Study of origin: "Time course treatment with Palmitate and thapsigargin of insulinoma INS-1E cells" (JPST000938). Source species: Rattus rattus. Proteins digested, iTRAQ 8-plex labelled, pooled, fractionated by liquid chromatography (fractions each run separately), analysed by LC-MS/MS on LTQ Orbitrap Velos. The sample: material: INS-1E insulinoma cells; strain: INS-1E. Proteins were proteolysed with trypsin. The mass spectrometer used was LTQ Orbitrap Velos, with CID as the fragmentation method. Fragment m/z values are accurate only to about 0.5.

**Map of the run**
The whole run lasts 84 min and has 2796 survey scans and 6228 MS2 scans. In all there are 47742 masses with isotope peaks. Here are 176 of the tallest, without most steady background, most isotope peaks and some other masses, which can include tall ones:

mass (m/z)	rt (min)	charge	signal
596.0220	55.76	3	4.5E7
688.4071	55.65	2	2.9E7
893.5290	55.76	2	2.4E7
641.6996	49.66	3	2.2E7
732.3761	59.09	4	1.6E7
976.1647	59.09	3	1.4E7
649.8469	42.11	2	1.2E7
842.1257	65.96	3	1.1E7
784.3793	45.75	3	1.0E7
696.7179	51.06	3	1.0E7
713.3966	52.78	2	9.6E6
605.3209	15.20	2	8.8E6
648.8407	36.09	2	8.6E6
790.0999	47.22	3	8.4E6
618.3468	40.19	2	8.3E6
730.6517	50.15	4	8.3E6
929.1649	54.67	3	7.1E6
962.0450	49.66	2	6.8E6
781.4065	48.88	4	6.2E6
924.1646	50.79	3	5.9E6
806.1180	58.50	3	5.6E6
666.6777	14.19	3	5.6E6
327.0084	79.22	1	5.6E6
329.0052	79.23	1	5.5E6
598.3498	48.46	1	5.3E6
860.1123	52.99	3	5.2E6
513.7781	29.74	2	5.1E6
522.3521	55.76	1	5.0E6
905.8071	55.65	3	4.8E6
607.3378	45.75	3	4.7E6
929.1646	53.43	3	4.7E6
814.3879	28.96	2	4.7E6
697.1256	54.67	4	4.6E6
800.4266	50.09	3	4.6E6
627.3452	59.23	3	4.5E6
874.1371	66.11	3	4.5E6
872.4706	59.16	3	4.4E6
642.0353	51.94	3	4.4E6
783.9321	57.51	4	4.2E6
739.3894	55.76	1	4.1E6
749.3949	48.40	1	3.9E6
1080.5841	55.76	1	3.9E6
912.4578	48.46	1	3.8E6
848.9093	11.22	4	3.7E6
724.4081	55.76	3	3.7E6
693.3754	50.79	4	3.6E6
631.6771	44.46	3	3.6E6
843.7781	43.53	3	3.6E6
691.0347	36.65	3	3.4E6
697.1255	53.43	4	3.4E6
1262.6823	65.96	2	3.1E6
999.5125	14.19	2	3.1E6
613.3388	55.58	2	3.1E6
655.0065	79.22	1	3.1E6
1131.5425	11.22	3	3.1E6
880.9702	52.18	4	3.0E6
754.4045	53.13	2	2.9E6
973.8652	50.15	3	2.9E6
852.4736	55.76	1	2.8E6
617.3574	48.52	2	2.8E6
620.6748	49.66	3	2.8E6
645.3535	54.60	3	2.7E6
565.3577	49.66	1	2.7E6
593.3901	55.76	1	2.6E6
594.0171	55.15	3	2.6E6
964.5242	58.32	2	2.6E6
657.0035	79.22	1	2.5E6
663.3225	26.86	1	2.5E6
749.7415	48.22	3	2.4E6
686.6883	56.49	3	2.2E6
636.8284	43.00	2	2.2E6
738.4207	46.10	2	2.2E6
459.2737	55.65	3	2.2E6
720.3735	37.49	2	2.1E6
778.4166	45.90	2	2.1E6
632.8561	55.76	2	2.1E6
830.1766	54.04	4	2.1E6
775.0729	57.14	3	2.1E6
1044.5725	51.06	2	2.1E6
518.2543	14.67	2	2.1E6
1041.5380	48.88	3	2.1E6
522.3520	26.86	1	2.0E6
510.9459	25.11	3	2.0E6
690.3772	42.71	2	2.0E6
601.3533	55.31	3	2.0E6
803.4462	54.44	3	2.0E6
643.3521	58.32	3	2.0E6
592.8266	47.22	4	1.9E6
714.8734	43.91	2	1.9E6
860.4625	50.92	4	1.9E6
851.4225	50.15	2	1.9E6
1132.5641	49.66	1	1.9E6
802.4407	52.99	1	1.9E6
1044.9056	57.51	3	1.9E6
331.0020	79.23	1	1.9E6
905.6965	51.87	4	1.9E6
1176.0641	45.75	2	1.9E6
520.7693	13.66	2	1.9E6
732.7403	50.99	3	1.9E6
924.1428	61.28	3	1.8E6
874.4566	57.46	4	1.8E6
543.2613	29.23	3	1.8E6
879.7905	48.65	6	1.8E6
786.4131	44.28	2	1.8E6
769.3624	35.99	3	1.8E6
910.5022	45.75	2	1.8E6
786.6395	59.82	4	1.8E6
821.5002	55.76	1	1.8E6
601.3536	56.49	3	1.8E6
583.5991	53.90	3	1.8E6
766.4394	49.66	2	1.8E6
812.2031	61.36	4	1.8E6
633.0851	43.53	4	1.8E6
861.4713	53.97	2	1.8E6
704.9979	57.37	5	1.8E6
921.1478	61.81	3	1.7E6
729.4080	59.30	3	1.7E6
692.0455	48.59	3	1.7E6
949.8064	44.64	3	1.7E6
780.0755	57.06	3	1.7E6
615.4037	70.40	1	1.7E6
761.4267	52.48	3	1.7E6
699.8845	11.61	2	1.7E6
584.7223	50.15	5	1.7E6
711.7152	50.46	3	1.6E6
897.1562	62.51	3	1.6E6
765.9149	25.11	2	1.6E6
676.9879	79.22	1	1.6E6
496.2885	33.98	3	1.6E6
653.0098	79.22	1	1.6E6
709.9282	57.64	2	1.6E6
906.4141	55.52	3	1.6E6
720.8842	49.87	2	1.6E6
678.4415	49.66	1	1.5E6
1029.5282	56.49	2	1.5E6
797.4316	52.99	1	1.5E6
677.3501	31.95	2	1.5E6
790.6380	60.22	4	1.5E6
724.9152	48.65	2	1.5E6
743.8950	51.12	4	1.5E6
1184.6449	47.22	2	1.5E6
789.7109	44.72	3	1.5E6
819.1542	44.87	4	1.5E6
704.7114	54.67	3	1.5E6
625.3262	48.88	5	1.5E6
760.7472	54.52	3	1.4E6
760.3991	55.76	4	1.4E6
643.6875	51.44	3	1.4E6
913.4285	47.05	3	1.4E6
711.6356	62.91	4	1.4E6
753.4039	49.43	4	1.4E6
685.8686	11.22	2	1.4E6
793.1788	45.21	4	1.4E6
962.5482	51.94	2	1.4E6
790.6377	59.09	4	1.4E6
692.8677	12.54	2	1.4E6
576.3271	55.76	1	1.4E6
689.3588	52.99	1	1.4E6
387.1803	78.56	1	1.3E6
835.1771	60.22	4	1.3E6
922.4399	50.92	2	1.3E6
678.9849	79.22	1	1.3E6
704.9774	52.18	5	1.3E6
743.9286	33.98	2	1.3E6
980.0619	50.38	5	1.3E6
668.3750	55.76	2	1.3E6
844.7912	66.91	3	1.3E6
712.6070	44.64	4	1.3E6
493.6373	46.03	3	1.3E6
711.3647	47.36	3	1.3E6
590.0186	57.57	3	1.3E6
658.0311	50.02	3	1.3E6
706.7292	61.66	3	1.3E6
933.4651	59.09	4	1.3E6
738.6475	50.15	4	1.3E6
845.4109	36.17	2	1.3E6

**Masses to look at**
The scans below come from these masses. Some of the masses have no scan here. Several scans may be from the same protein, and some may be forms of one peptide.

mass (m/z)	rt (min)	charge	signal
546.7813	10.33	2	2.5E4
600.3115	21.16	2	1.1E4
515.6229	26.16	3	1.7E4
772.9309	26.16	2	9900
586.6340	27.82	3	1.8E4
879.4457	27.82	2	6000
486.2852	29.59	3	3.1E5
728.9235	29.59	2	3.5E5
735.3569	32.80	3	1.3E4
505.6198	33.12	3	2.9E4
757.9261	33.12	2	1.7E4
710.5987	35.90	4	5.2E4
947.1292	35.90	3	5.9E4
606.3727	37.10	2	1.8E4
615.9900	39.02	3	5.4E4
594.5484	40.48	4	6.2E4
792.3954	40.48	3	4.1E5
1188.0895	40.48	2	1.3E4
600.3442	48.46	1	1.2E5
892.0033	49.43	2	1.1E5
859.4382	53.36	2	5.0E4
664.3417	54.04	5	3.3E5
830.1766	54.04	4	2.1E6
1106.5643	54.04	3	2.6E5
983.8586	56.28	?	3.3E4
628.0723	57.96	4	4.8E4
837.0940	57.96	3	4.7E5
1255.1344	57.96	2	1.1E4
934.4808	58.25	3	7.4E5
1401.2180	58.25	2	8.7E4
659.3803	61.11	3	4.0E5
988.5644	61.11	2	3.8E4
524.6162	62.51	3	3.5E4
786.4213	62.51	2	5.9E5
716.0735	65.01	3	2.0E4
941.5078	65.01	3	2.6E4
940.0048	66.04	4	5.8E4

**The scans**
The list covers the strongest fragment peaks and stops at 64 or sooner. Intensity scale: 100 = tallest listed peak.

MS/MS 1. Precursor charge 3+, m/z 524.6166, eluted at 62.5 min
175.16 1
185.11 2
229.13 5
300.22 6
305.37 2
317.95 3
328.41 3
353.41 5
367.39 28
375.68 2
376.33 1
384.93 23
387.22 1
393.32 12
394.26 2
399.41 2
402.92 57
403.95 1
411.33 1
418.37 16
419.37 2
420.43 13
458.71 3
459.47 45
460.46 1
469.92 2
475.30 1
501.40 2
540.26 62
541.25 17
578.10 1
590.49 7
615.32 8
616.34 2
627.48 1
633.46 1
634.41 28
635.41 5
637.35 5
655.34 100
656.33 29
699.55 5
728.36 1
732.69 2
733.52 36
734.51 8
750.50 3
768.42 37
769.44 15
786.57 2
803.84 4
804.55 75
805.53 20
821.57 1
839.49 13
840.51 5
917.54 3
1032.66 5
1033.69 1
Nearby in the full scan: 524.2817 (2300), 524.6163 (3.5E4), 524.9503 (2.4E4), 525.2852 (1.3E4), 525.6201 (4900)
Fragment matches:
393.32  y2
540.26  y3
655.34  y4
328.41  y4^2
768.42  y5
384.93  y5^2
839.49  y6
420.43  y6^2
469.92  y7^2
418.37  b1
634.41  b3
733.52  b4
367.39  b4^2
804.55  b5
402.92  b5^2
917.54  b6
459.47  b6^2
1032.66  b7
590.49  b8^2
699.55  b9^2
637.35  y4-H2O
750.50  y5-H2O
501.40  b2-H2O
394.26  y2+i
419.37  b1+i
541.25  y3+i
635.41  b3+i
656.33  y4+i
734.51  b4+i
769.44  y5+i
805.53  b5+i
840.51  y6+i
1033.69  b7+i
Assignment: [+304.2054]-ITDVALDFW[+31.9898]R [high]
Protein: Torsin-1A (Tor1a, Q68G38, Rattus norvegicus)

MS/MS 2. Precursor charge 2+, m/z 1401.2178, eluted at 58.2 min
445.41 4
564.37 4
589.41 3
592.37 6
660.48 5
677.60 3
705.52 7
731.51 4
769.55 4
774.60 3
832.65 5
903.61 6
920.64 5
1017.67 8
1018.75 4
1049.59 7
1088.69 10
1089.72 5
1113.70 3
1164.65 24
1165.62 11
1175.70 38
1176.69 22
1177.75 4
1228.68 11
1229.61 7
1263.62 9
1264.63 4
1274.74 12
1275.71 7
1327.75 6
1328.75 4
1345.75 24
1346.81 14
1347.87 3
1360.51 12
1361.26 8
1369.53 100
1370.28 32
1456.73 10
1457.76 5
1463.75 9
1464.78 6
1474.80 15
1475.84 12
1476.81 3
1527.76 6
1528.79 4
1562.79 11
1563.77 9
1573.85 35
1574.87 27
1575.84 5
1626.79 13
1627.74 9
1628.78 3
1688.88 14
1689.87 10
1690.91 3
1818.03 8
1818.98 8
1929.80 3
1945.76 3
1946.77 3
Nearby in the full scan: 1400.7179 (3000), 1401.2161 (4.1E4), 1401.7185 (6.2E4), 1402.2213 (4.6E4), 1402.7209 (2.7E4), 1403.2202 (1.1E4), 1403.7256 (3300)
Fragment matches:
589.41  y5
660.48  y6
731.51  y7
832.65  y8
903.61  y9
1017.67  y10
1088.69  y11
1175.70  y12
1274.74  y13
1345.75  y14
1474.80  y15
1573.85  y16
1688.88  y17
1818.03  y18
769.55  b4
1113.70  b7
1228.68  b8
1456.73  b10
1527.76  b11
1626.79  b12
1018.75  y10+i
1089.72  y11+i
1176.69  y12+i
1229.61  b8+i
1275.71  y13+i
1346.81  y14+i
1475.84  y15+i
1528.79  b11+i
1574.87  y16+i
1627.74  b12+i
1689.87  y17+i
1818.98  y18+i
Assignment: [+304.2054]-GM[+15.9949]FLSQEDVEAVSANATAATTVLR [very high]
Protein: REST corepressor 1 (Predicted), isoform CRA_b (Rcor1_predicted, A6KBP7, Rattus norvegicus)

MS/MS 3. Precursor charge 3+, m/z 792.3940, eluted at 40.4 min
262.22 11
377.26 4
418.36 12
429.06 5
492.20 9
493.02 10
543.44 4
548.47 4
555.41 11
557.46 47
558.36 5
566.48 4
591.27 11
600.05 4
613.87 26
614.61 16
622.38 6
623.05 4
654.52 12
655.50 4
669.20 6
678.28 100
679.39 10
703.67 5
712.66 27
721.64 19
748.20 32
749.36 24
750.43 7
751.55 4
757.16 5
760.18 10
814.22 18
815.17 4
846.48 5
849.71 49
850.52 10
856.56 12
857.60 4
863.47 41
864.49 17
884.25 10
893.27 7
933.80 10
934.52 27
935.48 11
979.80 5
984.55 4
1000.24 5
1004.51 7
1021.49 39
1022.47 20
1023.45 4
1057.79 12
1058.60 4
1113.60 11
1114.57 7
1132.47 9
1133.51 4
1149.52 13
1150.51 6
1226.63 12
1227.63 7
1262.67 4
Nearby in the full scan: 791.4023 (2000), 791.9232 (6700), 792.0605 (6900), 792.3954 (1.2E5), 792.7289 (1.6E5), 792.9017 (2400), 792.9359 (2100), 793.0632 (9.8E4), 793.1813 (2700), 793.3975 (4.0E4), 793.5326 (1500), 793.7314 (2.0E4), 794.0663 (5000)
Fragment matches:
262.22  y2
377.26  y3
492.20  y4
591.27  y5
678.28  y6
749.36  y7
863.47  y8
934.52  y9
1021.49  y10
1149.52  y11
1262.67  y12
418.36  b1
555.41  b2
654.52  b3
856.56  b5
984.55  b6
493.02  b6^2
1113.60  b7
557.46  b7^2
1226.63  b8
613.87  b8^2
721.64  b10^2
757.16  b11^2
814.22  b12^2
849.71  b13^2
893.27  b14^2
1000.24  b16^2
1057.79  b17^2
846.48  y8-NH3
1004.51  y10-NH3
566.48  y11-H2O^2
712.66  b10-H2O^2
748.20  b11-H2O^2
655.50  b3+i
679.39  y6+i
750.43  y7+i
857.60  b5+i
864.49  y8+i
935.48  y9+i
1022.47  y10+i
1114.57  b7+i
1150.51  y11+i
1227.63  b8+i
Assignment: [+304.2054]-IHVSDQELQSANASVDDSR [very high]
Protein: Ubiquitin-like modifier-activating enzyme 1 (Uba1, Q5U300, Rattus norvegicus)

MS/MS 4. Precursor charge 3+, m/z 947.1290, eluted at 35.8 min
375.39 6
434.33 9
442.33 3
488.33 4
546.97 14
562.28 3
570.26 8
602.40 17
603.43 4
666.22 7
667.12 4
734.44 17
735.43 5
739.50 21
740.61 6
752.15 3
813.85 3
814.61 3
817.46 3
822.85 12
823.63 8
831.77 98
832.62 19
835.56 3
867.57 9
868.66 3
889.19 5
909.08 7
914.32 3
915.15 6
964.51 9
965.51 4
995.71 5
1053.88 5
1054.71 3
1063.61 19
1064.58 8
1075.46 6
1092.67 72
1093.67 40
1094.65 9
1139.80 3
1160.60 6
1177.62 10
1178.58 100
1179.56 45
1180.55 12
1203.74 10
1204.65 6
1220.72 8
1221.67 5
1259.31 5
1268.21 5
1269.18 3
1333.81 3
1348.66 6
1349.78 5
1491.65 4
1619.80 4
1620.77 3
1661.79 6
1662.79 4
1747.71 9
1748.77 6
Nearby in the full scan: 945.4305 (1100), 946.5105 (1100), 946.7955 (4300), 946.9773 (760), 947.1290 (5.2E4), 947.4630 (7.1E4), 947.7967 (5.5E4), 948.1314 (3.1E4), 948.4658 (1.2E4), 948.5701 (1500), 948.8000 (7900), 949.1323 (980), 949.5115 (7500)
Fragment matches:
375.39  y3
488.33  y4
602.40  y5
739.50  y6
867.57  y7
995.71  y8
1092.67  y9
546.97  y9^2
1220.72  y10
1348.66  y11
1661.79  y14
831.77  y14^2
889.19  y15^2
1053.88  y18^2
1139.80  y20^2
434.33  b1
562.28  b3
734.44  b5
835.56  b6
964.51  b7
1063.61  b8
1178.58  b9
1491.65  b12
1619.80  b13
817.46  b6-H2O
1160.60  b9-H2O
1203.74  y22^2 or y10-NH3
603.43  y5+i
735.43  b5+i
740.61  y6+i
868.66  y7+i
965.51  b7+i
1064.58  b8+i
1093.67  y9+i
1179.56  b9+i
1221.67  y10+i
1349.78  y11+i
1620.77  b13+i
1662.79  y14+i
Assignment: [+304.2054]-EGAGDTEVDPSEQQPQQHNLSLR [very high]
Protein: Death-inducer obliterator 1 (Dido1, A0A8I5ZXE0, Rattus norvegicus)

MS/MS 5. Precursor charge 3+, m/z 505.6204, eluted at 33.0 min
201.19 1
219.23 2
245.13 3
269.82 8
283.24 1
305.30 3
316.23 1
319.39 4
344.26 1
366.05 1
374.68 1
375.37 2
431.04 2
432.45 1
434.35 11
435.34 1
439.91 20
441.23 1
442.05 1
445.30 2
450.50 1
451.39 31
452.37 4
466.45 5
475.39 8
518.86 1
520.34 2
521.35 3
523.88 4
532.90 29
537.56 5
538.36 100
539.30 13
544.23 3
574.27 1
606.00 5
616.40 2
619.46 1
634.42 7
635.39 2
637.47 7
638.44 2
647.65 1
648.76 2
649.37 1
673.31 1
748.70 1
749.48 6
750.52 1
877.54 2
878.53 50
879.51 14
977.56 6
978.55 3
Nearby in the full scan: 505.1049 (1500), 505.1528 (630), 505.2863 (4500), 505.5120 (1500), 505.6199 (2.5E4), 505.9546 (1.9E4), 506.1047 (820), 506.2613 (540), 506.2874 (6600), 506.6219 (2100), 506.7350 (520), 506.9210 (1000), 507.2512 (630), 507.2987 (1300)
Fragment matches:
451.39  y1
538.36  y2
269.82  y2^2
637.47  y3
319.39  y3^2
434.35  b1
521.35  b2
634.42  b3
749.48  b4
878.53  b5
439.91  b5^2
977.56  b6
523.88  b7-H2O^2
435.34  b1+i
452.37  y1+i
539.30  y2+i
635.39  b3+i
638.44  y3+i
750.52  b4+i
879.51  b5+i
978.55  b6+i
Assignment: [+304.2054]-ESLDEVSK[+304.2054] [very high]
Protein: Mitochondrial import inner membrane translocase subunit TIM44 (Timm44, O35094, Rattus norvegicus)

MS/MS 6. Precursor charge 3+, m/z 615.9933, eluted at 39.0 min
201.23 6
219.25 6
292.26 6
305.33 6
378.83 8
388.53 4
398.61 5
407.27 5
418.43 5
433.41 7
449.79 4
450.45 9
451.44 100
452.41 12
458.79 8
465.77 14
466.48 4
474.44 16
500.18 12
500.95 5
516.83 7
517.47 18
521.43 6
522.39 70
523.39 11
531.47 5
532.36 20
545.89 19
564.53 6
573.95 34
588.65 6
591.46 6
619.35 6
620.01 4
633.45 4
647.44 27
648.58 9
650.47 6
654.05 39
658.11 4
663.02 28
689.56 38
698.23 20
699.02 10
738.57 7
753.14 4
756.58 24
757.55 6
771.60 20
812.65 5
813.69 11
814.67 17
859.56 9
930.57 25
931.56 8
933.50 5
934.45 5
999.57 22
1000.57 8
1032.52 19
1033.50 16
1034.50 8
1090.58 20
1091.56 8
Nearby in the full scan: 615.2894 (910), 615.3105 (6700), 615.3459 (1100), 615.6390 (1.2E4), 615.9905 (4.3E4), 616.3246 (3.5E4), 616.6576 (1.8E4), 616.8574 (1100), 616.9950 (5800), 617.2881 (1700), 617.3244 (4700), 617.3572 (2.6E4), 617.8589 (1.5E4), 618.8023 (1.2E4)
Fragment matches:
451.44  y1
522.39  y2
305.33  y3^2
756.58  y4
378.83  y4^2
458.79  y5^2
658.11  y9^2
532.36  b2
647.44  b3
859.56  b5
930.57  b6
465.77  b6^2
1090.58  b7
545.89  b7^2
663.02  b9^2
738.57  y4-H2O
449.79  y5-H2O^2
654.05  b9-H2O^2
689.56  b10-H2O^2
452.41  y1+i
523.39  y2+i
648.58  b3+i
757.55  y4+i
931.56  b6+i
1091.56  b7+i
Assignment: [+304.2054]-QVDPDAC[+57.0215]FSAK[+304.2054] [very high]
Protein: Non-selective voltage-gated ion channel VDAC1 (Vdac1, Q9Z2L0, Rattus norvegicus)

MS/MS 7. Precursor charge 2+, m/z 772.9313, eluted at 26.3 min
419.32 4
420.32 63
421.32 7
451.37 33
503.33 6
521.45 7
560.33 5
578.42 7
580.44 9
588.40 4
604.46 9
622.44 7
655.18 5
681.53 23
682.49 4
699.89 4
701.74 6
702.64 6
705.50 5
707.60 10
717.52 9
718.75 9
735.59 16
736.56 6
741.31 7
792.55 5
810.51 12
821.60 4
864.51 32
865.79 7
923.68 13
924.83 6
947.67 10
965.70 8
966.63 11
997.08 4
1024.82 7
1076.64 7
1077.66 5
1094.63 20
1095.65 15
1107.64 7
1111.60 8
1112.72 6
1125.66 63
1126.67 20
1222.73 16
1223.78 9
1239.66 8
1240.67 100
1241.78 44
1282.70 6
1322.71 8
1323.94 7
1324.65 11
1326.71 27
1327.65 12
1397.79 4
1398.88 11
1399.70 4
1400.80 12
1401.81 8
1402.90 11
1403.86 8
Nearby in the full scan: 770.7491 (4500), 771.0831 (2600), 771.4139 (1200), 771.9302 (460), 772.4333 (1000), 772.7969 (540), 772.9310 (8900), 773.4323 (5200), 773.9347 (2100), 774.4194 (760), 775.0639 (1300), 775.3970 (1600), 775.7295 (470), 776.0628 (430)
Fragment matches:
451.37  y1
580.44  y2
681.53  y3
810.51  y4
923.68  y5
1125.66  y7
420.32  b1
521.45  b2
622.44  b3
735.59  b4
864.51  b5
965.70  b6
1094.63  b7
792.55  y4-H2O
1107.64  y7-H2O
503.33  b2-H2O
604.46  b3-H2O
717.52  b4-H2O
1076.64  b7-H2O
421.32  b1+i
682.49  y3+i
736.56  b4+i
924.83  y5+i
1077.66  b7-H2O+i
1095.65  b7+i
1126.67  y7+i
Assignment: [+304.2054]-DTTLETEK[+304.2054] [very high]
Protein: Nipped-B protein (Nipbl, A0A0G2K0J4, Rattus norvegicus)

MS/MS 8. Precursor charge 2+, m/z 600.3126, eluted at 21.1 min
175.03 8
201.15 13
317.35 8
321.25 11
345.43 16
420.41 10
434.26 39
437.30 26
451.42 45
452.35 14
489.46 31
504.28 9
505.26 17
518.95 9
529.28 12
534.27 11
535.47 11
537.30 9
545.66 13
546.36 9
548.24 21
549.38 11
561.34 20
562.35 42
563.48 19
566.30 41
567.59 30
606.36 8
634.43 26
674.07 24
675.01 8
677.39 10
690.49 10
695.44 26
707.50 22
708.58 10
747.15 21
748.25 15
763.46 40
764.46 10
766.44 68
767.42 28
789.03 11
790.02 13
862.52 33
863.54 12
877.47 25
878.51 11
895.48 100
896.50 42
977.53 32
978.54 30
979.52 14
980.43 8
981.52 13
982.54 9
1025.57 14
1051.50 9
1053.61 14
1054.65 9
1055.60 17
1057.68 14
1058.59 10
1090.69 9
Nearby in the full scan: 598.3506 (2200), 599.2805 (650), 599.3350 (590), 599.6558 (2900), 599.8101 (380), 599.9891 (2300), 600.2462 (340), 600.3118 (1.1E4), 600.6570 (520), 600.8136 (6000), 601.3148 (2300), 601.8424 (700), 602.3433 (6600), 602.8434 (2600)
Fragment matches:
437.30  y3
566.30  y4
695.44  y5
766.44  y6
434.26  b1
505.26  b2
634.43  b3
763.46  b4
862.52  b5
1025.57  b6
321.25  y2-NH3
677.39  y5-H2O
606.36  a3
764.46  b4+i
767.42  y6+i
863.54  b5+i
Assignment: [+304.2054]-EAEEVYR [very high]
Protein: RNA-binding protein Luc7-like (Luc7l2, B2RYP6, Rattus norvegicus)

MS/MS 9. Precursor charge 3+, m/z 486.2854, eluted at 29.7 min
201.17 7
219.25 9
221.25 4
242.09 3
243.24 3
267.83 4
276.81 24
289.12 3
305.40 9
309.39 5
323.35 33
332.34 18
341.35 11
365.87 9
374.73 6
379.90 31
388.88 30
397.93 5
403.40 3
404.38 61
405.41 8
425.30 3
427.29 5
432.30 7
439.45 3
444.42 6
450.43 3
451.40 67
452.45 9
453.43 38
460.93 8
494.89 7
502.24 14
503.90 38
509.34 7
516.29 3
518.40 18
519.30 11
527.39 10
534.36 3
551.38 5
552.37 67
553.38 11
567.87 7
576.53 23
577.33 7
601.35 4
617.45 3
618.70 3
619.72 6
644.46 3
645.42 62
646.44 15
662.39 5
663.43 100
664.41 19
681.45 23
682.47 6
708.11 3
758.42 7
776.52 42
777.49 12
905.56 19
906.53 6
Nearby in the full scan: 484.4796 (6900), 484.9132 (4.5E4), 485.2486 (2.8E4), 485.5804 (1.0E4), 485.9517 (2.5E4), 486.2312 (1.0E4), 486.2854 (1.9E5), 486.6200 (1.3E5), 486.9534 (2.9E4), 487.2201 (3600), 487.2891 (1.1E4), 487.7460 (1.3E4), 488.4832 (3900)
Fragment matches:
451.40  y1
552.37  y2
276.81  y2^2
681.45  y3
341.35  y3^2
397.93  y4^2
527.39  y7^2
404.38  b1
576.53  b3
663.43  b4
332.34  b4^2
776.52  b5
905.56  b6
453.43  b6^2
503.90  b7^2
518.40  y7-H2O^2
645.42  b4-H2O
323.35  b4-H2O^2
379.90  b5-H2O^2
388.88  b5^2 or y4-H2O^2
405.41  b1+i
452.45  y1+i
553.38  y2+i
577.33  b3+i
646.44  b4-H2O+i
682.47  y3+i
777.49  b5+i
906.53  b6+i
Assignment: [+304.2054]-VN[+0.9840]GSLETK[+304.2054] [high]
Protein: Non-selective voltage-gated ion channel VDAC1 (Vdac1, Q9Z2L0, Rattus norvegicus)

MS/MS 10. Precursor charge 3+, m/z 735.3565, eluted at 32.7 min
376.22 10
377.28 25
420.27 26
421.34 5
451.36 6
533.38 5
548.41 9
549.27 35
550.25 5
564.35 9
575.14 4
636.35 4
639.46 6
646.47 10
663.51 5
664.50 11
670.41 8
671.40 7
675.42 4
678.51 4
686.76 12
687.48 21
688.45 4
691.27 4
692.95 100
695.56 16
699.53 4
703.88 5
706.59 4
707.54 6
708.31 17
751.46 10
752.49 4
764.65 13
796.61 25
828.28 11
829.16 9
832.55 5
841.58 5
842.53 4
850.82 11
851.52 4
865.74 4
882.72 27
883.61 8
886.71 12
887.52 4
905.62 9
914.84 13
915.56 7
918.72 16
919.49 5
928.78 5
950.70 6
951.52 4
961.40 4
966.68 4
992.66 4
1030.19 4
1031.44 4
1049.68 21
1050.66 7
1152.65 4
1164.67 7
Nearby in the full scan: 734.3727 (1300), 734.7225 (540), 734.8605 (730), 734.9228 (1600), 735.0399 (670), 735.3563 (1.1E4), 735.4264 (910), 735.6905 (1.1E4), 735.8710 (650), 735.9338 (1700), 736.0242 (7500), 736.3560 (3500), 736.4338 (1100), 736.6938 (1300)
Fragment matches:
377.28  y3
549.27  y5
664.50  y6
533.38  y10^2
663.51  y12^2
841.58  y15^2
376.22  b1
636.35  b3
751.46  b4
992.66  b6
692.95  b10^2
828.28  b12^2
646.47  y6-H2O
905.62  b14-H2O^2
914.84  b14^2 or y16^2
550.25  y5+i
752.49  b4+i
Assignment: [+304.2054]-AM[+15.9949]LDQLM[+15.9949]GTSRDGDTTR [very high]
Protein: RNA-binding protein Luc7-like (Luc7l2, B2RYP6, Rattus norvegicus)

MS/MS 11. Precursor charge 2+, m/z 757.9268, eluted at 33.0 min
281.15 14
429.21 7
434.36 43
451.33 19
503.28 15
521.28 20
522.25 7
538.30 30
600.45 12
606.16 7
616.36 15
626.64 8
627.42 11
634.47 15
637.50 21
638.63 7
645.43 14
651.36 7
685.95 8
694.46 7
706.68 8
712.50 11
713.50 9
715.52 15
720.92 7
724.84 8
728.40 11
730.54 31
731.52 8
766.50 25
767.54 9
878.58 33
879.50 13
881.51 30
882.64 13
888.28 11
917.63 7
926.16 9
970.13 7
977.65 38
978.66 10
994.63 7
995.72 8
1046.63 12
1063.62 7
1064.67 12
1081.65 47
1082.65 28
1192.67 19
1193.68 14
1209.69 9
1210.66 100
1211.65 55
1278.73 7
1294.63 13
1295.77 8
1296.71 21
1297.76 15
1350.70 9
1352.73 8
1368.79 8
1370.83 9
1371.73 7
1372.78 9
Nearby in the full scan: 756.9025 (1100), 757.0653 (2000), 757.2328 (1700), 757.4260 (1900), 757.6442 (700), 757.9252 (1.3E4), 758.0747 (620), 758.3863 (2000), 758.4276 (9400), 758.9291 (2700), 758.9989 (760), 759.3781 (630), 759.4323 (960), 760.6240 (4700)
Same neutral mass as scan 5, in a different charge state and at about the same time. Recurring here: that scan's b1, b2, b3, b5, b6, y1, y2 and y3.
Fragment matches:
451.33  y1
538.30  y2
637.50  y3
766.50  y4
881.51  y5
994.63  y6
1081.65  y7
434.36  b1
521.28  b2
634.47  b3
878.58  b5
977.65  b6
1064.67  b7
1063.62  y7-H2O
503.28  b2-H2O
616.36  b3-H2O
1046.63  b7-H2O
522.25  b2+i
638.63  y3+i
767.54  y4+i
879.50  b5+i
882.64  y5+i
978.66  b6+i
1082.65  y7+i
Assignment: [+304.2054]-ESLDEVSK[+304.2054] [very high]
Protein: Mitochondrial import inner membrane translocase subunit TIM44 (Timm44, O35094, Rattus norvegicus)

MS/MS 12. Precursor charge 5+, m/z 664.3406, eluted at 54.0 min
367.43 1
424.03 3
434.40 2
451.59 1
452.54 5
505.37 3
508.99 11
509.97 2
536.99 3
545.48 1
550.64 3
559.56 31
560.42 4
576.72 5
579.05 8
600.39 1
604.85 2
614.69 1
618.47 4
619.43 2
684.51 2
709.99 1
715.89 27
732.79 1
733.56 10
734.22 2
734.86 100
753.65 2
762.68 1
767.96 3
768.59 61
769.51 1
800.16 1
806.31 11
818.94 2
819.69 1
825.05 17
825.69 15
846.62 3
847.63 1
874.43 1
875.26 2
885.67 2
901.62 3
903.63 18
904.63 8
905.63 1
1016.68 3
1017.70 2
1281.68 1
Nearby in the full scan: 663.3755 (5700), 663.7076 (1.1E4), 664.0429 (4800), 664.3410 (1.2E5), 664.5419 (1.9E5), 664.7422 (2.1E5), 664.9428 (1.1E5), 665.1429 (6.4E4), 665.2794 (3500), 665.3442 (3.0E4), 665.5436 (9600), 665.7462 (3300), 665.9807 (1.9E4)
Fragment matches:
825.05  y23^3
505.37  b2
618.47  b3
733.56  b4
846.62  b5
424.03  b5^2
903.63  b6
452.54  b6^2
1016.68  b7
508.99  b7^2
559.56  b8^2
619.43  b3+i
847.63  b5+i
904.63  b6+i
1017.70  b7+i
Assignment: [+304.2054]-EALDLGITGPEGIEISHPEELEAEATHR [high]
Protein: Dihydropyrimidinase-related protein 5 (Dpysl5, Q9JHU0, Rattus norvegicus)

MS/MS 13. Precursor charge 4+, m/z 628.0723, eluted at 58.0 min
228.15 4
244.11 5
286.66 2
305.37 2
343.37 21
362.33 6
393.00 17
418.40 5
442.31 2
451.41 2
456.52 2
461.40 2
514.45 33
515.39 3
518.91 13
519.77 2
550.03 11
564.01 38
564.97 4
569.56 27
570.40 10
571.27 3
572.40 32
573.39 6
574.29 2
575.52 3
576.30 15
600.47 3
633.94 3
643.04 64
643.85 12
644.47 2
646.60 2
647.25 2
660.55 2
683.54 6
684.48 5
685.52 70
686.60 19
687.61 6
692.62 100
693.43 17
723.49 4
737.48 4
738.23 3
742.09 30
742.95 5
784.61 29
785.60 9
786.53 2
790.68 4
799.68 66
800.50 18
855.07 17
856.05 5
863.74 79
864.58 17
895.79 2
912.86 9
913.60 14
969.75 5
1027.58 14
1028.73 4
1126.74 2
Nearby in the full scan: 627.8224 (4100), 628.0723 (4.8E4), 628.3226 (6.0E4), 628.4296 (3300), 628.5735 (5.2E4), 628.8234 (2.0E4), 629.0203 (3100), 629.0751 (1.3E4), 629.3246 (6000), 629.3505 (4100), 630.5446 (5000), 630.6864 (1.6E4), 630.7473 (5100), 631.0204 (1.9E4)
Fragment matches:
518.91  y8^2
569.56  y9^2
643.04  y10^2
692.62  y11^2
742.09  y12^2
799.68  y13^2
863.74  y14^2
576.30  y14^3
969.75  y16^2
362.33  b1
572.40  b3
685.52  b4
343.37  b4^2
784.61  b5
393.00  b5^2
1027.58  b7
514.45  b7^2
1126.74  b8
564.01  b8^2
737.48  b11^2
912.86  y15^2 or b6
573.39  b3+i
686.60  b4+i
785.60  b5+i
1028.73  b7+i
Assignment: [+304.2054]-GPLLVQDVVFTDEM[+15.9949]AHFDR [very high]
Protein: Catalase (Cat, P04762, Rattus norvegicus)

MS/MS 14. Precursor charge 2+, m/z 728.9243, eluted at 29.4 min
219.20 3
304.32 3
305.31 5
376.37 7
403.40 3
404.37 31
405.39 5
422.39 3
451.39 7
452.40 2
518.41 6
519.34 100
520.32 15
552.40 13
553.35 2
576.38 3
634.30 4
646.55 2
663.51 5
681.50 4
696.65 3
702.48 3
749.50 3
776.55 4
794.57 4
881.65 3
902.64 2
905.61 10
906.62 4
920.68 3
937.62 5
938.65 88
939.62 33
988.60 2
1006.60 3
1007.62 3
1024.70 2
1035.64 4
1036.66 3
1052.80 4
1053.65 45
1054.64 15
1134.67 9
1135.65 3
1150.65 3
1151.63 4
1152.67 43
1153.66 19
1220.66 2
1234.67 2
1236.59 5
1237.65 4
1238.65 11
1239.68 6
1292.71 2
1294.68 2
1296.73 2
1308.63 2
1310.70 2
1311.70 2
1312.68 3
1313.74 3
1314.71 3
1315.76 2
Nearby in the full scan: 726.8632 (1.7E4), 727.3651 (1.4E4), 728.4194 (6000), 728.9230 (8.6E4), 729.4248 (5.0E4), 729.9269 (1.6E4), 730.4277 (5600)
The same neutral mass as scan 9, in a different charge state and at about the same time. The peaks in common include that scan's b1, b3, b6, y1, y2 and y3.
Fragment matches:
451.39  y1
552.40  y2
681.50  y3
794.57  y4
881.65  y5
938.65  y6
1053.65  y7
404.37  b1
519.34  b2
576.38  b3
905.61  b6
1006.60  b7
920.68  y6-H2O
1035.64  y7-H2O
988.60  b7-H2O
376.37  a1
405.39  b1+i
452.40  y1+i
520.32  b2+i
553.35  y2+i
906.62  b6+i
939.62  y6+i
1054.64  y7+i
Assignment: [+304.2054]-VN[+0.9840]GSLETK[+304.2054] [very high]
Protein: Non-selective voltage-gated ion channel VDAC1 (Vdac1, Q9Z2L0, Rattus norvegicus)

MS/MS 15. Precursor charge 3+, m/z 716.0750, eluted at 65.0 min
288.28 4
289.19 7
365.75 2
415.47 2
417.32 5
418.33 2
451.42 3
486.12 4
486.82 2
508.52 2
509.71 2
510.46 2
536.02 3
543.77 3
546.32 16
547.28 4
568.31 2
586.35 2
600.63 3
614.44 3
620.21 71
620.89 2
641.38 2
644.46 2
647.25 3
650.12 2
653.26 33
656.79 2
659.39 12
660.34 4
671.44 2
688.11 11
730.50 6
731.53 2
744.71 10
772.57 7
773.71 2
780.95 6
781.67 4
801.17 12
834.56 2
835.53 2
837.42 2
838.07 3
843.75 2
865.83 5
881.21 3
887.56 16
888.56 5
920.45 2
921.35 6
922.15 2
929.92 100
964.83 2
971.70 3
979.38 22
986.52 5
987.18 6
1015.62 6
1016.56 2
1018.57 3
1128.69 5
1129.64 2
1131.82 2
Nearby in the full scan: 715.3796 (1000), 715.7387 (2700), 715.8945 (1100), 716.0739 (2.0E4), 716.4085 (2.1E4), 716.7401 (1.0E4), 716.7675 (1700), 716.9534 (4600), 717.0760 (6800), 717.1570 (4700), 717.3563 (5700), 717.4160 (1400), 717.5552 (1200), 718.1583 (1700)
Fragment matches:
288.28  y2
417.32  y3
546.32  y4
659.39  y5
887.56  y7
1015.62  y8
508.52  y8^2
1128.69  y9
780.95  y10^2
881.21  y12^2
620.21  y13^3
979.38  y14^2
653.26  y14^3
289.19  b2
586.35  b5
1018.57  b6
1131.82  b7
688.11  b9^2
744.71  b10^2
801.17  b11^2
568.31  b5-H2O
929.92  y13^2 or b13^2
418.33  y3+i
547.28  y4+i
660.34  y5+i
888.56  y7+i
1016.56  y8+i
1129.64  y9+i
Assignment: [+42.0106]-M[+15.9949]VPSLK[+304.2054]LQDLIEEIR [very high]
Protein: AP-1 complex subunit gamma (Ap1g2, A6KGZ0, Rattus norvegicus)

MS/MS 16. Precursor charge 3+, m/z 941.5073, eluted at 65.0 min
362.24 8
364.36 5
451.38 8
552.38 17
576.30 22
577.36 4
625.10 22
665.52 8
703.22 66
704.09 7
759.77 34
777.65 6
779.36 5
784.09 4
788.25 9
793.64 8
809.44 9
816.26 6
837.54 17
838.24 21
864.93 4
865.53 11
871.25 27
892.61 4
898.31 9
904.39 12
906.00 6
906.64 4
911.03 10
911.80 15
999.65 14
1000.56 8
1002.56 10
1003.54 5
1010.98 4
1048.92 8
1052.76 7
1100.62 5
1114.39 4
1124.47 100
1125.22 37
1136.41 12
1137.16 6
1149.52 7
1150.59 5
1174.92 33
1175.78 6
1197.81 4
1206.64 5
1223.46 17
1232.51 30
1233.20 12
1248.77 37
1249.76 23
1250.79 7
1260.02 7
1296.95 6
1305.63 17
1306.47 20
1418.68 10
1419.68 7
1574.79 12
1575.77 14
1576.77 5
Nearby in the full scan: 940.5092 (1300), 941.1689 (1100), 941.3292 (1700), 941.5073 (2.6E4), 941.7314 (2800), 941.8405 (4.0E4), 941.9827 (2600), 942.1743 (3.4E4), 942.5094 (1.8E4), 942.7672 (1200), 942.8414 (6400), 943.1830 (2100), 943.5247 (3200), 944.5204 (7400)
Fragment matches:
451.38  y1
552.38  y2
665.52  y3
793.64  y4
892.61  y5
1052.76  y6
1248.77  y8
625.10  y8^2
703.22  y9^2
759.77  y10^2
809.44  y11^2
837.54  y12^2
911.03  y13^2
1010.98  y15^2
1124.47  y17^2
1174.92  y18^2
1232.51  y19^2
576.30  b5
1002.56  b9
1149.52  b10
1206.64  b11
1305.63  b12
1418.68  b13
1574.79  b14
788.25  b14^2
1136.41  b20^2
577.36  b5+i
1003.54  b9+i
1150.59  b10+i
1249.76  y8+i
1419.68  b13+i
1575.77  b14+i
Assignment: [+42.0106]-AVFDTPEEAFGVLRPVC[+57.0215]VQLTK[+304.2054] [very high]
Protein: TELO2-interacting protein 1 homolog (Tti1, A6JWU6, Rattus norvegicus)

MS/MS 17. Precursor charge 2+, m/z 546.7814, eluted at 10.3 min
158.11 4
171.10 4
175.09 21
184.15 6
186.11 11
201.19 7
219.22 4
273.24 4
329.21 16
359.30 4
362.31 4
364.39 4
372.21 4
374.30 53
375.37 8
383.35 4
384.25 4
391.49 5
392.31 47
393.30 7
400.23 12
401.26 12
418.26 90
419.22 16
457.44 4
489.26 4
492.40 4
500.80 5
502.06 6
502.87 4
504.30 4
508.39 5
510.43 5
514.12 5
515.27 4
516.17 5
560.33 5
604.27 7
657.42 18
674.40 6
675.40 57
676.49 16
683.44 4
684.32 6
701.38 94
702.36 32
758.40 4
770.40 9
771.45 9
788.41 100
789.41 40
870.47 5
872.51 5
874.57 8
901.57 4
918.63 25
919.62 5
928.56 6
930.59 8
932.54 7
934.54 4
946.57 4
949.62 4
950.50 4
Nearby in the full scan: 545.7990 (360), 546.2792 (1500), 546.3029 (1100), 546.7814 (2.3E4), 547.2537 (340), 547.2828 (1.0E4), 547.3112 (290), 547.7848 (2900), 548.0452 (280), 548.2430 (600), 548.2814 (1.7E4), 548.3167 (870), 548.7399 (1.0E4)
Fragment matches:
175.09  y1
418.26  y3
604.27  y5
701.38  y6
392.31  b1
489.26  b2
560.33  b3
675.40  b4
918.63  b6
158.11  y1-NH3
273.24  y2-NH3
400.23  y3-H2O
401.26  y3-NH3
683.44  y6-H2O
684.32  y6-NH3
657.42  b4-H2O
364.39  a1
393.30  b1+i
419.22  y3+i
676.49  b4+i
702.36  y6+i
919.62  b6+i
Assignment: [+304.2054]-SPADQDR [moderate]
Protein: Signal recognition particle 19 kDa protein (Srp19, A0A8I6AFH8, Rattus norvegicus), if the peptide is right

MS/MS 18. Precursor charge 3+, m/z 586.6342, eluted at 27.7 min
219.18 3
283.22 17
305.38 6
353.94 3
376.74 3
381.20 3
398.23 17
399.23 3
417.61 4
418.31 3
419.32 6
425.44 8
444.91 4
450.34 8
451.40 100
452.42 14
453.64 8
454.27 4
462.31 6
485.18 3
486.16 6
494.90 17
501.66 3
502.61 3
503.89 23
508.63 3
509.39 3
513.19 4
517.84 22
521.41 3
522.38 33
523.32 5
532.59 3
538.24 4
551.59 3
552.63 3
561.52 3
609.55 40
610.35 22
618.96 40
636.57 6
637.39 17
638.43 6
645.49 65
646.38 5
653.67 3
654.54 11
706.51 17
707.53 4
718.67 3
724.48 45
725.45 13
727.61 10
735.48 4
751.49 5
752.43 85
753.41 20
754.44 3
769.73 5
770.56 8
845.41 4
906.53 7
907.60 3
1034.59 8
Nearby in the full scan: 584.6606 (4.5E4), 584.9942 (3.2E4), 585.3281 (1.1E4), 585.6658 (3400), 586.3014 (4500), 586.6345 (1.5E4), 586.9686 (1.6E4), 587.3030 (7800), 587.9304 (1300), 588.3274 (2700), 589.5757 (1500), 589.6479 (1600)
Fragment matches:
451.40  y1
522.38  y2
609.55  y3
724.48  y4
503.89  y7^2
561.52  y8^2
419.32  b1
637.39  b2
752.43  b3
906.53  b5
1034.59  b6
517.84  b6^2
618.96  b8^2
654.54  b9^2
706.51  y4-H2O
494.90  y7-H2O^2
645.49  b9-H2O^2
452.42  y1+i
523.32  y2+i
638.43  b2+i
725.45  y4+i
753.41  b3+i
907.60  b5+i
Assignment: [+304.2054]-NW[+31.9898]DPGQDSAK[+304.2054] [high]
Protein: hyaluronoglucosaminidase (Cemip2, A0A0G2JZA7, Rattus norvegicus)

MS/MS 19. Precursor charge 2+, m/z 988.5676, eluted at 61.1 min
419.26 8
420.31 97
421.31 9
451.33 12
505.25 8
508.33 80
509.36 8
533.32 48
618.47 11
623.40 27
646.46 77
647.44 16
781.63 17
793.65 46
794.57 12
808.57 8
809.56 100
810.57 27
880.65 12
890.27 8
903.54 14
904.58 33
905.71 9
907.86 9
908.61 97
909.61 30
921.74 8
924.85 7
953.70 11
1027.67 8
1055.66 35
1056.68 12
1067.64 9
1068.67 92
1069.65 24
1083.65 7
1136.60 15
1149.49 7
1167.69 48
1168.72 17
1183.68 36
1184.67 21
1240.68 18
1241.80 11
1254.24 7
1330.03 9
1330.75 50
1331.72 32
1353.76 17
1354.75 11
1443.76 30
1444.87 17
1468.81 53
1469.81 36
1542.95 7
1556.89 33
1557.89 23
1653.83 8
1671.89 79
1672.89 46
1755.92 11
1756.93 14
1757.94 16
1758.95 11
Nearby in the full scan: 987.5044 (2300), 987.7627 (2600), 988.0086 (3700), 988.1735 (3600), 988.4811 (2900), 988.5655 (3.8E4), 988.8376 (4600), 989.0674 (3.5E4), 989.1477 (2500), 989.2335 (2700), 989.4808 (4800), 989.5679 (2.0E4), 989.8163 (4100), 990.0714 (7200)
Fragment matches:
451.33  y1
508.33  y2
623.40  y3
793.65  y5
921.74  y6
1068.67  y7
1167.69  y8
1330.75  y9
1443.76  y10
1556.89  y11
420.31  b1
533.32  b2
646.46  b3
809.56  b4
908.61  b5
1055.66  b6
1183.68  b7
1240.68  b8
1353.76  b9
1468.81  b10
903.54  y6-H2O
505.25  a2
618.47  a3
880.65  a5
1027.67  a6
421.31  b1+i
509.36  y2+i
647.44  b3+i
794.57  y5+i
810.57  b4+i
909.61  b5+i
1056.68  b6+i
1069.65  y7+i
1168.72  y8+i
1184.67  b7+i
1241.80  b8+i
1331.72  y9+i
1354.75  b9+i
1444.87  y10+i
1469.81  b10+i
1557.89  y11+i
Assignment: [+304.2054]-DILYVFQGIDGK[+304.2054] [very high]
Protein: Tubulin gamma complex component 3 (Tubgcp3, A0A8I6GLP6, Rattus norvegicus)

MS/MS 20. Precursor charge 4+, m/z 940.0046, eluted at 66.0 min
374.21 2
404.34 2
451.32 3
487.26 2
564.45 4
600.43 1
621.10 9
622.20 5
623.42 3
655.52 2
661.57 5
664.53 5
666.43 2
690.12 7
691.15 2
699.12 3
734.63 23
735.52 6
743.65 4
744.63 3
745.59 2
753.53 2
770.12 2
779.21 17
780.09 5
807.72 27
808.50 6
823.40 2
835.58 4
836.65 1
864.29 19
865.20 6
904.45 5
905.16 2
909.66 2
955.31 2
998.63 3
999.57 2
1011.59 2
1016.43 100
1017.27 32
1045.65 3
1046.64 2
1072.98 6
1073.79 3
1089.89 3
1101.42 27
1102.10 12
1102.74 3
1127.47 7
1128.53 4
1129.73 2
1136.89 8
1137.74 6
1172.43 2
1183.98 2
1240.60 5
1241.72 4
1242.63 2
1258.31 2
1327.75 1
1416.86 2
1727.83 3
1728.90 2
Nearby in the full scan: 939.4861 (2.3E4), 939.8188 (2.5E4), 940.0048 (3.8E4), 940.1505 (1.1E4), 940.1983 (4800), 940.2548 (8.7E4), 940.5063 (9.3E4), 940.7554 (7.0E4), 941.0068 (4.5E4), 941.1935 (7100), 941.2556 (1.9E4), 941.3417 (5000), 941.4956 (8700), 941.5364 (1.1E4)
Fragment matches:
451.32  y1
666.43  y3
1416.86  y11
1016.43  y16^2
1101.42  y18^2
1136.89  y19^2
404.34  b1
835.58  b5
998.63  b6
1127.47  b7
1240.60  b8
621.10  b8^2
779.21  b12^2
807.72  b13^2
864.29  b14^2
836.65  b5+i
999.57  b6+i
1128.53  b7+i
1241.72  b8+i
Assignment: [+304.2054]-VAM[+15.9949]NVYELSSAAGLPC[+57.0215]EIDPALVVALSSQK[+304.2054] [very high]
Protein: Nck-associated protein 1 (Nckap1, A0A8I5ZXW3, Rattus norvegicus)

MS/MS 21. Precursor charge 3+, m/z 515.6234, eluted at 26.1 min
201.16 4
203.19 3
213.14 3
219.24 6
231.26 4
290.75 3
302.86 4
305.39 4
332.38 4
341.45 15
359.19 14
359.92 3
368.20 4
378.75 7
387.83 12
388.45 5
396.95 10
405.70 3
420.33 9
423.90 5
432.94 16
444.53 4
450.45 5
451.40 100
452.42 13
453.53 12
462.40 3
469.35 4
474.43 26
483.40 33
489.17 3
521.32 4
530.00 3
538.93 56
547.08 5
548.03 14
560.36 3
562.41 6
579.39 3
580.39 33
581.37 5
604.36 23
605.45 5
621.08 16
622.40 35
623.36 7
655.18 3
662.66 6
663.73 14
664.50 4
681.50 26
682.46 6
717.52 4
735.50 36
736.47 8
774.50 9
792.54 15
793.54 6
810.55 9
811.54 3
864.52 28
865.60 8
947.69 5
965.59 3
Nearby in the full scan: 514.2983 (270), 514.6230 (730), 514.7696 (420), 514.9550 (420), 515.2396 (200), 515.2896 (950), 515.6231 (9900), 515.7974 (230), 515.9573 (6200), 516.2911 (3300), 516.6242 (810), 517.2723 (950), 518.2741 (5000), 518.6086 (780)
The same neutral mass as scan 7, in a different charge state and at about the same time. Shared peaks include that scan's b3, b4, b5, b6, y1, y2, y3 and y4.
Fragment matches:
451.40  y1
580.39  y2
290.75  y2^2
681.50  y3
341.45  y3^2
810.55  y4
405.70  y4^2
462.40  y5^2
420.33  b1
521.32  b2
622.40  b3
735.50  b4
864.52  b5
432.94  b5^2
965.59  b6
483.40  b6^2
548.03  b7^2
562.41  y2-H2O
792.54  y4-H2O
396.95  y4-H2O^2
604.36  b3-H2O
717.52  b4-H2O
359.19  b4-H2O^2
474.43  b6-H2O^2
538.93  b7-H2O^2
452.42  y1+i
581.37  y2+i
605.45  b3-H2O+i
623.36  b3+i
682.46  y3+i
736.47  b4+i
811.54  y4+i
865.60  b5+i
Assignment: [+304.2054]-DTTLETEK[+304.2054] [very high]
Protein: Nipped-B protein (Nipbl, A0A0G2K0J4, Rattus norvegicus)

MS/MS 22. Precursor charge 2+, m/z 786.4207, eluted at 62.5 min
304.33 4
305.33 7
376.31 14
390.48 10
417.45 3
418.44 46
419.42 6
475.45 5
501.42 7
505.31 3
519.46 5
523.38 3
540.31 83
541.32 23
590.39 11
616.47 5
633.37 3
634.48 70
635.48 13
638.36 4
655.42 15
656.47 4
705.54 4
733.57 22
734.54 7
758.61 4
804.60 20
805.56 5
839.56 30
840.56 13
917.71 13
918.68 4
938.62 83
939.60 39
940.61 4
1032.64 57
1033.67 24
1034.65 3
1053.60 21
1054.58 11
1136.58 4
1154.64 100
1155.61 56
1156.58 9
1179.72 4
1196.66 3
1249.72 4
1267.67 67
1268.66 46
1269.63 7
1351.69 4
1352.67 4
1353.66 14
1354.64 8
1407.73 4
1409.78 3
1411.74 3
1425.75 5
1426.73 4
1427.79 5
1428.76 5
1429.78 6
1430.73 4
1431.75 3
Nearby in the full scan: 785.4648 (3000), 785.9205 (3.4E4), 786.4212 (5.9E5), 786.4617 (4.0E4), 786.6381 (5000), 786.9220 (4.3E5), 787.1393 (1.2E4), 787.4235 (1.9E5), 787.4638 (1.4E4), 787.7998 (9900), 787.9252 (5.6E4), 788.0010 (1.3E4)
The same neutral mass as scan 1, in a different charge state and at about the same time. The peaks in common include scan 1's b3, b4, b5, b6, b7, y3, y4 and y6.
Fragment matches:
540.31  y3
655.42  y4
839.56  y6
938.62  y7
1053.60  y8
1154.64  y9
418.44  b1
519.46  b2
634.48  b3
733.57  b4
804.60  b5
917.71  b6
1032.64  b7
1179.72  b8
376.31  y2-NH3
523.38  y3-NH3
638.36  y4-NH3
1136.58  y9-H2O
501.42  b2-H2O
616.47  b3-H2O
390.48  a1
705.54  a4
419.42  b1+i
541.32  y3+i
635.48  b3+i
656.47  y4+i
734.54  b4+i
805.56  b5+i
840.56  y6+i
918.68  b6+i
939.60  y7+i
1033.67  b7+i
1054.58  y8+i
1155.61  y9+i
Assignment: [+304.2054]-ITDVALDFW[+31.9898]R [high]
Protein: Torsin-1A (Tor1a, Q68G38, Rattus norvegicus)

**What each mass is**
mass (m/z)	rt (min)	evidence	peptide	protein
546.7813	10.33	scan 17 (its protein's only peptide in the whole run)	[+304.2054]-SPADQDR (uncertain)	Srp19, if the peptide is right (rests on one peptide)
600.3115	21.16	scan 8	[+304.2054]-EAEEVYR	Luc7l2
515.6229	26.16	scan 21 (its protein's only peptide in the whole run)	[+304.2054]-DTTLETEK[+304.2054]	Nipbl (rests on one peptide)
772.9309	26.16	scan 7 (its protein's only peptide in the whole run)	[+304.2054]-DTTLETEK[+304.2054]	Nipbl (rests on one peptide)
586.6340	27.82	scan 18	[+304.2054]-NW[+31.9898]DPGQDSAK[+304.2054]	Cemip2
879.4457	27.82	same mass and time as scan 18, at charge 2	[+304.2054]-NW[+31.9898]DPGQDSAK[+304.2054]	Cemip2
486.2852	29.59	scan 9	[+304.2054]-VN[+0.9840]GSLETK[+304.2054]	Vdac1
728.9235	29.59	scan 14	[+304.2054]-VN[+0.9840]GSLETK[+304.2054]	Vdac1
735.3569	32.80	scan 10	[+304.2054]-AM[+15.9949]LDQLM[+15.9949]GTSRDGDTTR	Luc7l2
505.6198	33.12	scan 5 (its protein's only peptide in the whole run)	[+304.2054]-ESLDEVSK[+304.2054]	Timm44 (rests on one peptide)
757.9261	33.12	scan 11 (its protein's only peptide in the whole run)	[+304.2054]-ESLDEVSK[+304.2054]	Timm44 (rests on one peptide)
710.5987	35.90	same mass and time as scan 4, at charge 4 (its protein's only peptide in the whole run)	[+304.2054]-EGAGDTEVDPSEQQPQQHNLSLR	Dido1 (rests on one peptide)
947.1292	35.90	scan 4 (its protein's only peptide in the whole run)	[+304.2054]-EGAGDTEVDPSEQQPQQHNLSLR	Dido1 (rests on one peptide)
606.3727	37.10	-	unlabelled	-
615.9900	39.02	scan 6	[+304.2054]-QVDPDAC[+57.0215]FSAK[+304.2054]	Vdac1
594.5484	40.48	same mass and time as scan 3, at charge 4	[+304.2054]-IHVSDQELQSANASVDDSR	Uba1
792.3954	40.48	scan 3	[+304.2054]-IHVSDQELQSANASVDDSR	Uba1
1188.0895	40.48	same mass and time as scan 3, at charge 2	[+304.2054]-IHVSDQELQSANASVDDSR	Uba1
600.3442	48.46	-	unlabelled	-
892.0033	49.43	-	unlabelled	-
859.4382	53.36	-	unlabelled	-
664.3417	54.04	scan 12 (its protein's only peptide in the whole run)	[+304.2054]-EALDLGITGPEGIEISHPEELEAEATHR	Dpysl5 (rests on one peptide)
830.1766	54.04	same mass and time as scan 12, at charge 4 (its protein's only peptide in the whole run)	[+304.2054]-EALDLGITGPEGIEISHPEELEAEATHR	Dpysl5 (rests on one peptide)
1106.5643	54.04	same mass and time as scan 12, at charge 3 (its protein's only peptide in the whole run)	[+304.2054]-EALDLGITGPEGIEISHPEELEAEATHR	Dpysl5 (rests on one peptide)
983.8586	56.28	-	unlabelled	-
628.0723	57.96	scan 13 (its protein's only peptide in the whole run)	[+304.2054]-GPLLVQDVVFTDEM[+15.9949]AHFDR	Cat (rests on one peptide)
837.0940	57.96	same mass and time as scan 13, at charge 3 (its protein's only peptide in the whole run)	[+304.2054]-GPLLVQDVVFTDEM[+15.9949]AHFDR	Cat (rests on one peptide)
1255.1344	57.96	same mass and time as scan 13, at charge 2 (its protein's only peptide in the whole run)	[+304.2054]-GPLLVQDVVFTDEM[+15.9949]AHFDR	Cat (rests on one peptide)
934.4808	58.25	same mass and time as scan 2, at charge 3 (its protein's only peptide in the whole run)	[+304.2054]-GM[+15.9949]FLSQEDVEAVSANATAATTVLR	REST corepressor 1 (Predicted), isoform CRA_b (A6KBP7) (rests on one peptide)
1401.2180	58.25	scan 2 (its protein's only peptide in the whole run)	[+304.2054]-GM[+15.9949]FLSQEDVEAVSANATAATTVLR	REST corepressor 1 (Predicted), isoform CRA_b (A6KBP7) (rests on one peptide)
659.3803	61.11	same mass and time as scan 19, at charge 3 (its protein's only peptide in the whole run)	[+304.2054]-DILYVFQGIDGK[+304.2054]	Tubgcp3 (rests on one peptide)
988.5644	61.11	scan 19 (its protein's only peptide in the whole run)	[+304.2054]-DILYVFQGIDGK[+304.2054]	Tubgcp3 (rests on one peptide)
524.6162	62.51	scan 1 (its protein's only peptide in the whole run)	[+304.2054]-ITDVALDFW[+31.9898]R	Tor1a (rests on one peptide)
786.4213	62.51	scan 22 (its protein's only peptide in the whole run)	[+304.2054]-ITDVALDFW[+31.9898]R	Tor1a (rests on one peptide)
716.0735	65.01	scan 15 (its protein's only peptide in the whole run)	[+42.0106]-M[+15.9949]VPSLK[+304.2054]LQDLIEEIR	Ap1g2 (rests on one peptide)
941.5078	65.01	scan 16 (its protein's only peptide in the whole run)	[+42.0106]-AVFDTPEEAFGVLRPVC[+57.0215]VQLTK[+304.2054]	Tti1 (rests on one peptide)
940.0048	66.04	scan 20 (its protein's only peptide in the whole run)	[+304.2054]-VAM[+15.9949]NVYELSSAAGLPC[+57.0215]EIDPALVVALSSQK[+304.2054]	Nckap1 (rests on one peptide)

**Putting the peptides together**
- Scans 6, 9 and 14: 2 peptides of Non-selective voltage-gated ion channel VDAC1 (Vdac1, Q9Z2L0, Rattus norvegicus). These scans cover residues 54-61 and 226-236 of its 283 residues.
- Scans 8 and 10: 2 peptides of RNA-binding protein Luc7-like (Luc7l2, B2RYP6, Rattus norvegicus). These scans cover residues 9-25 and 168-174 of its 392 residues.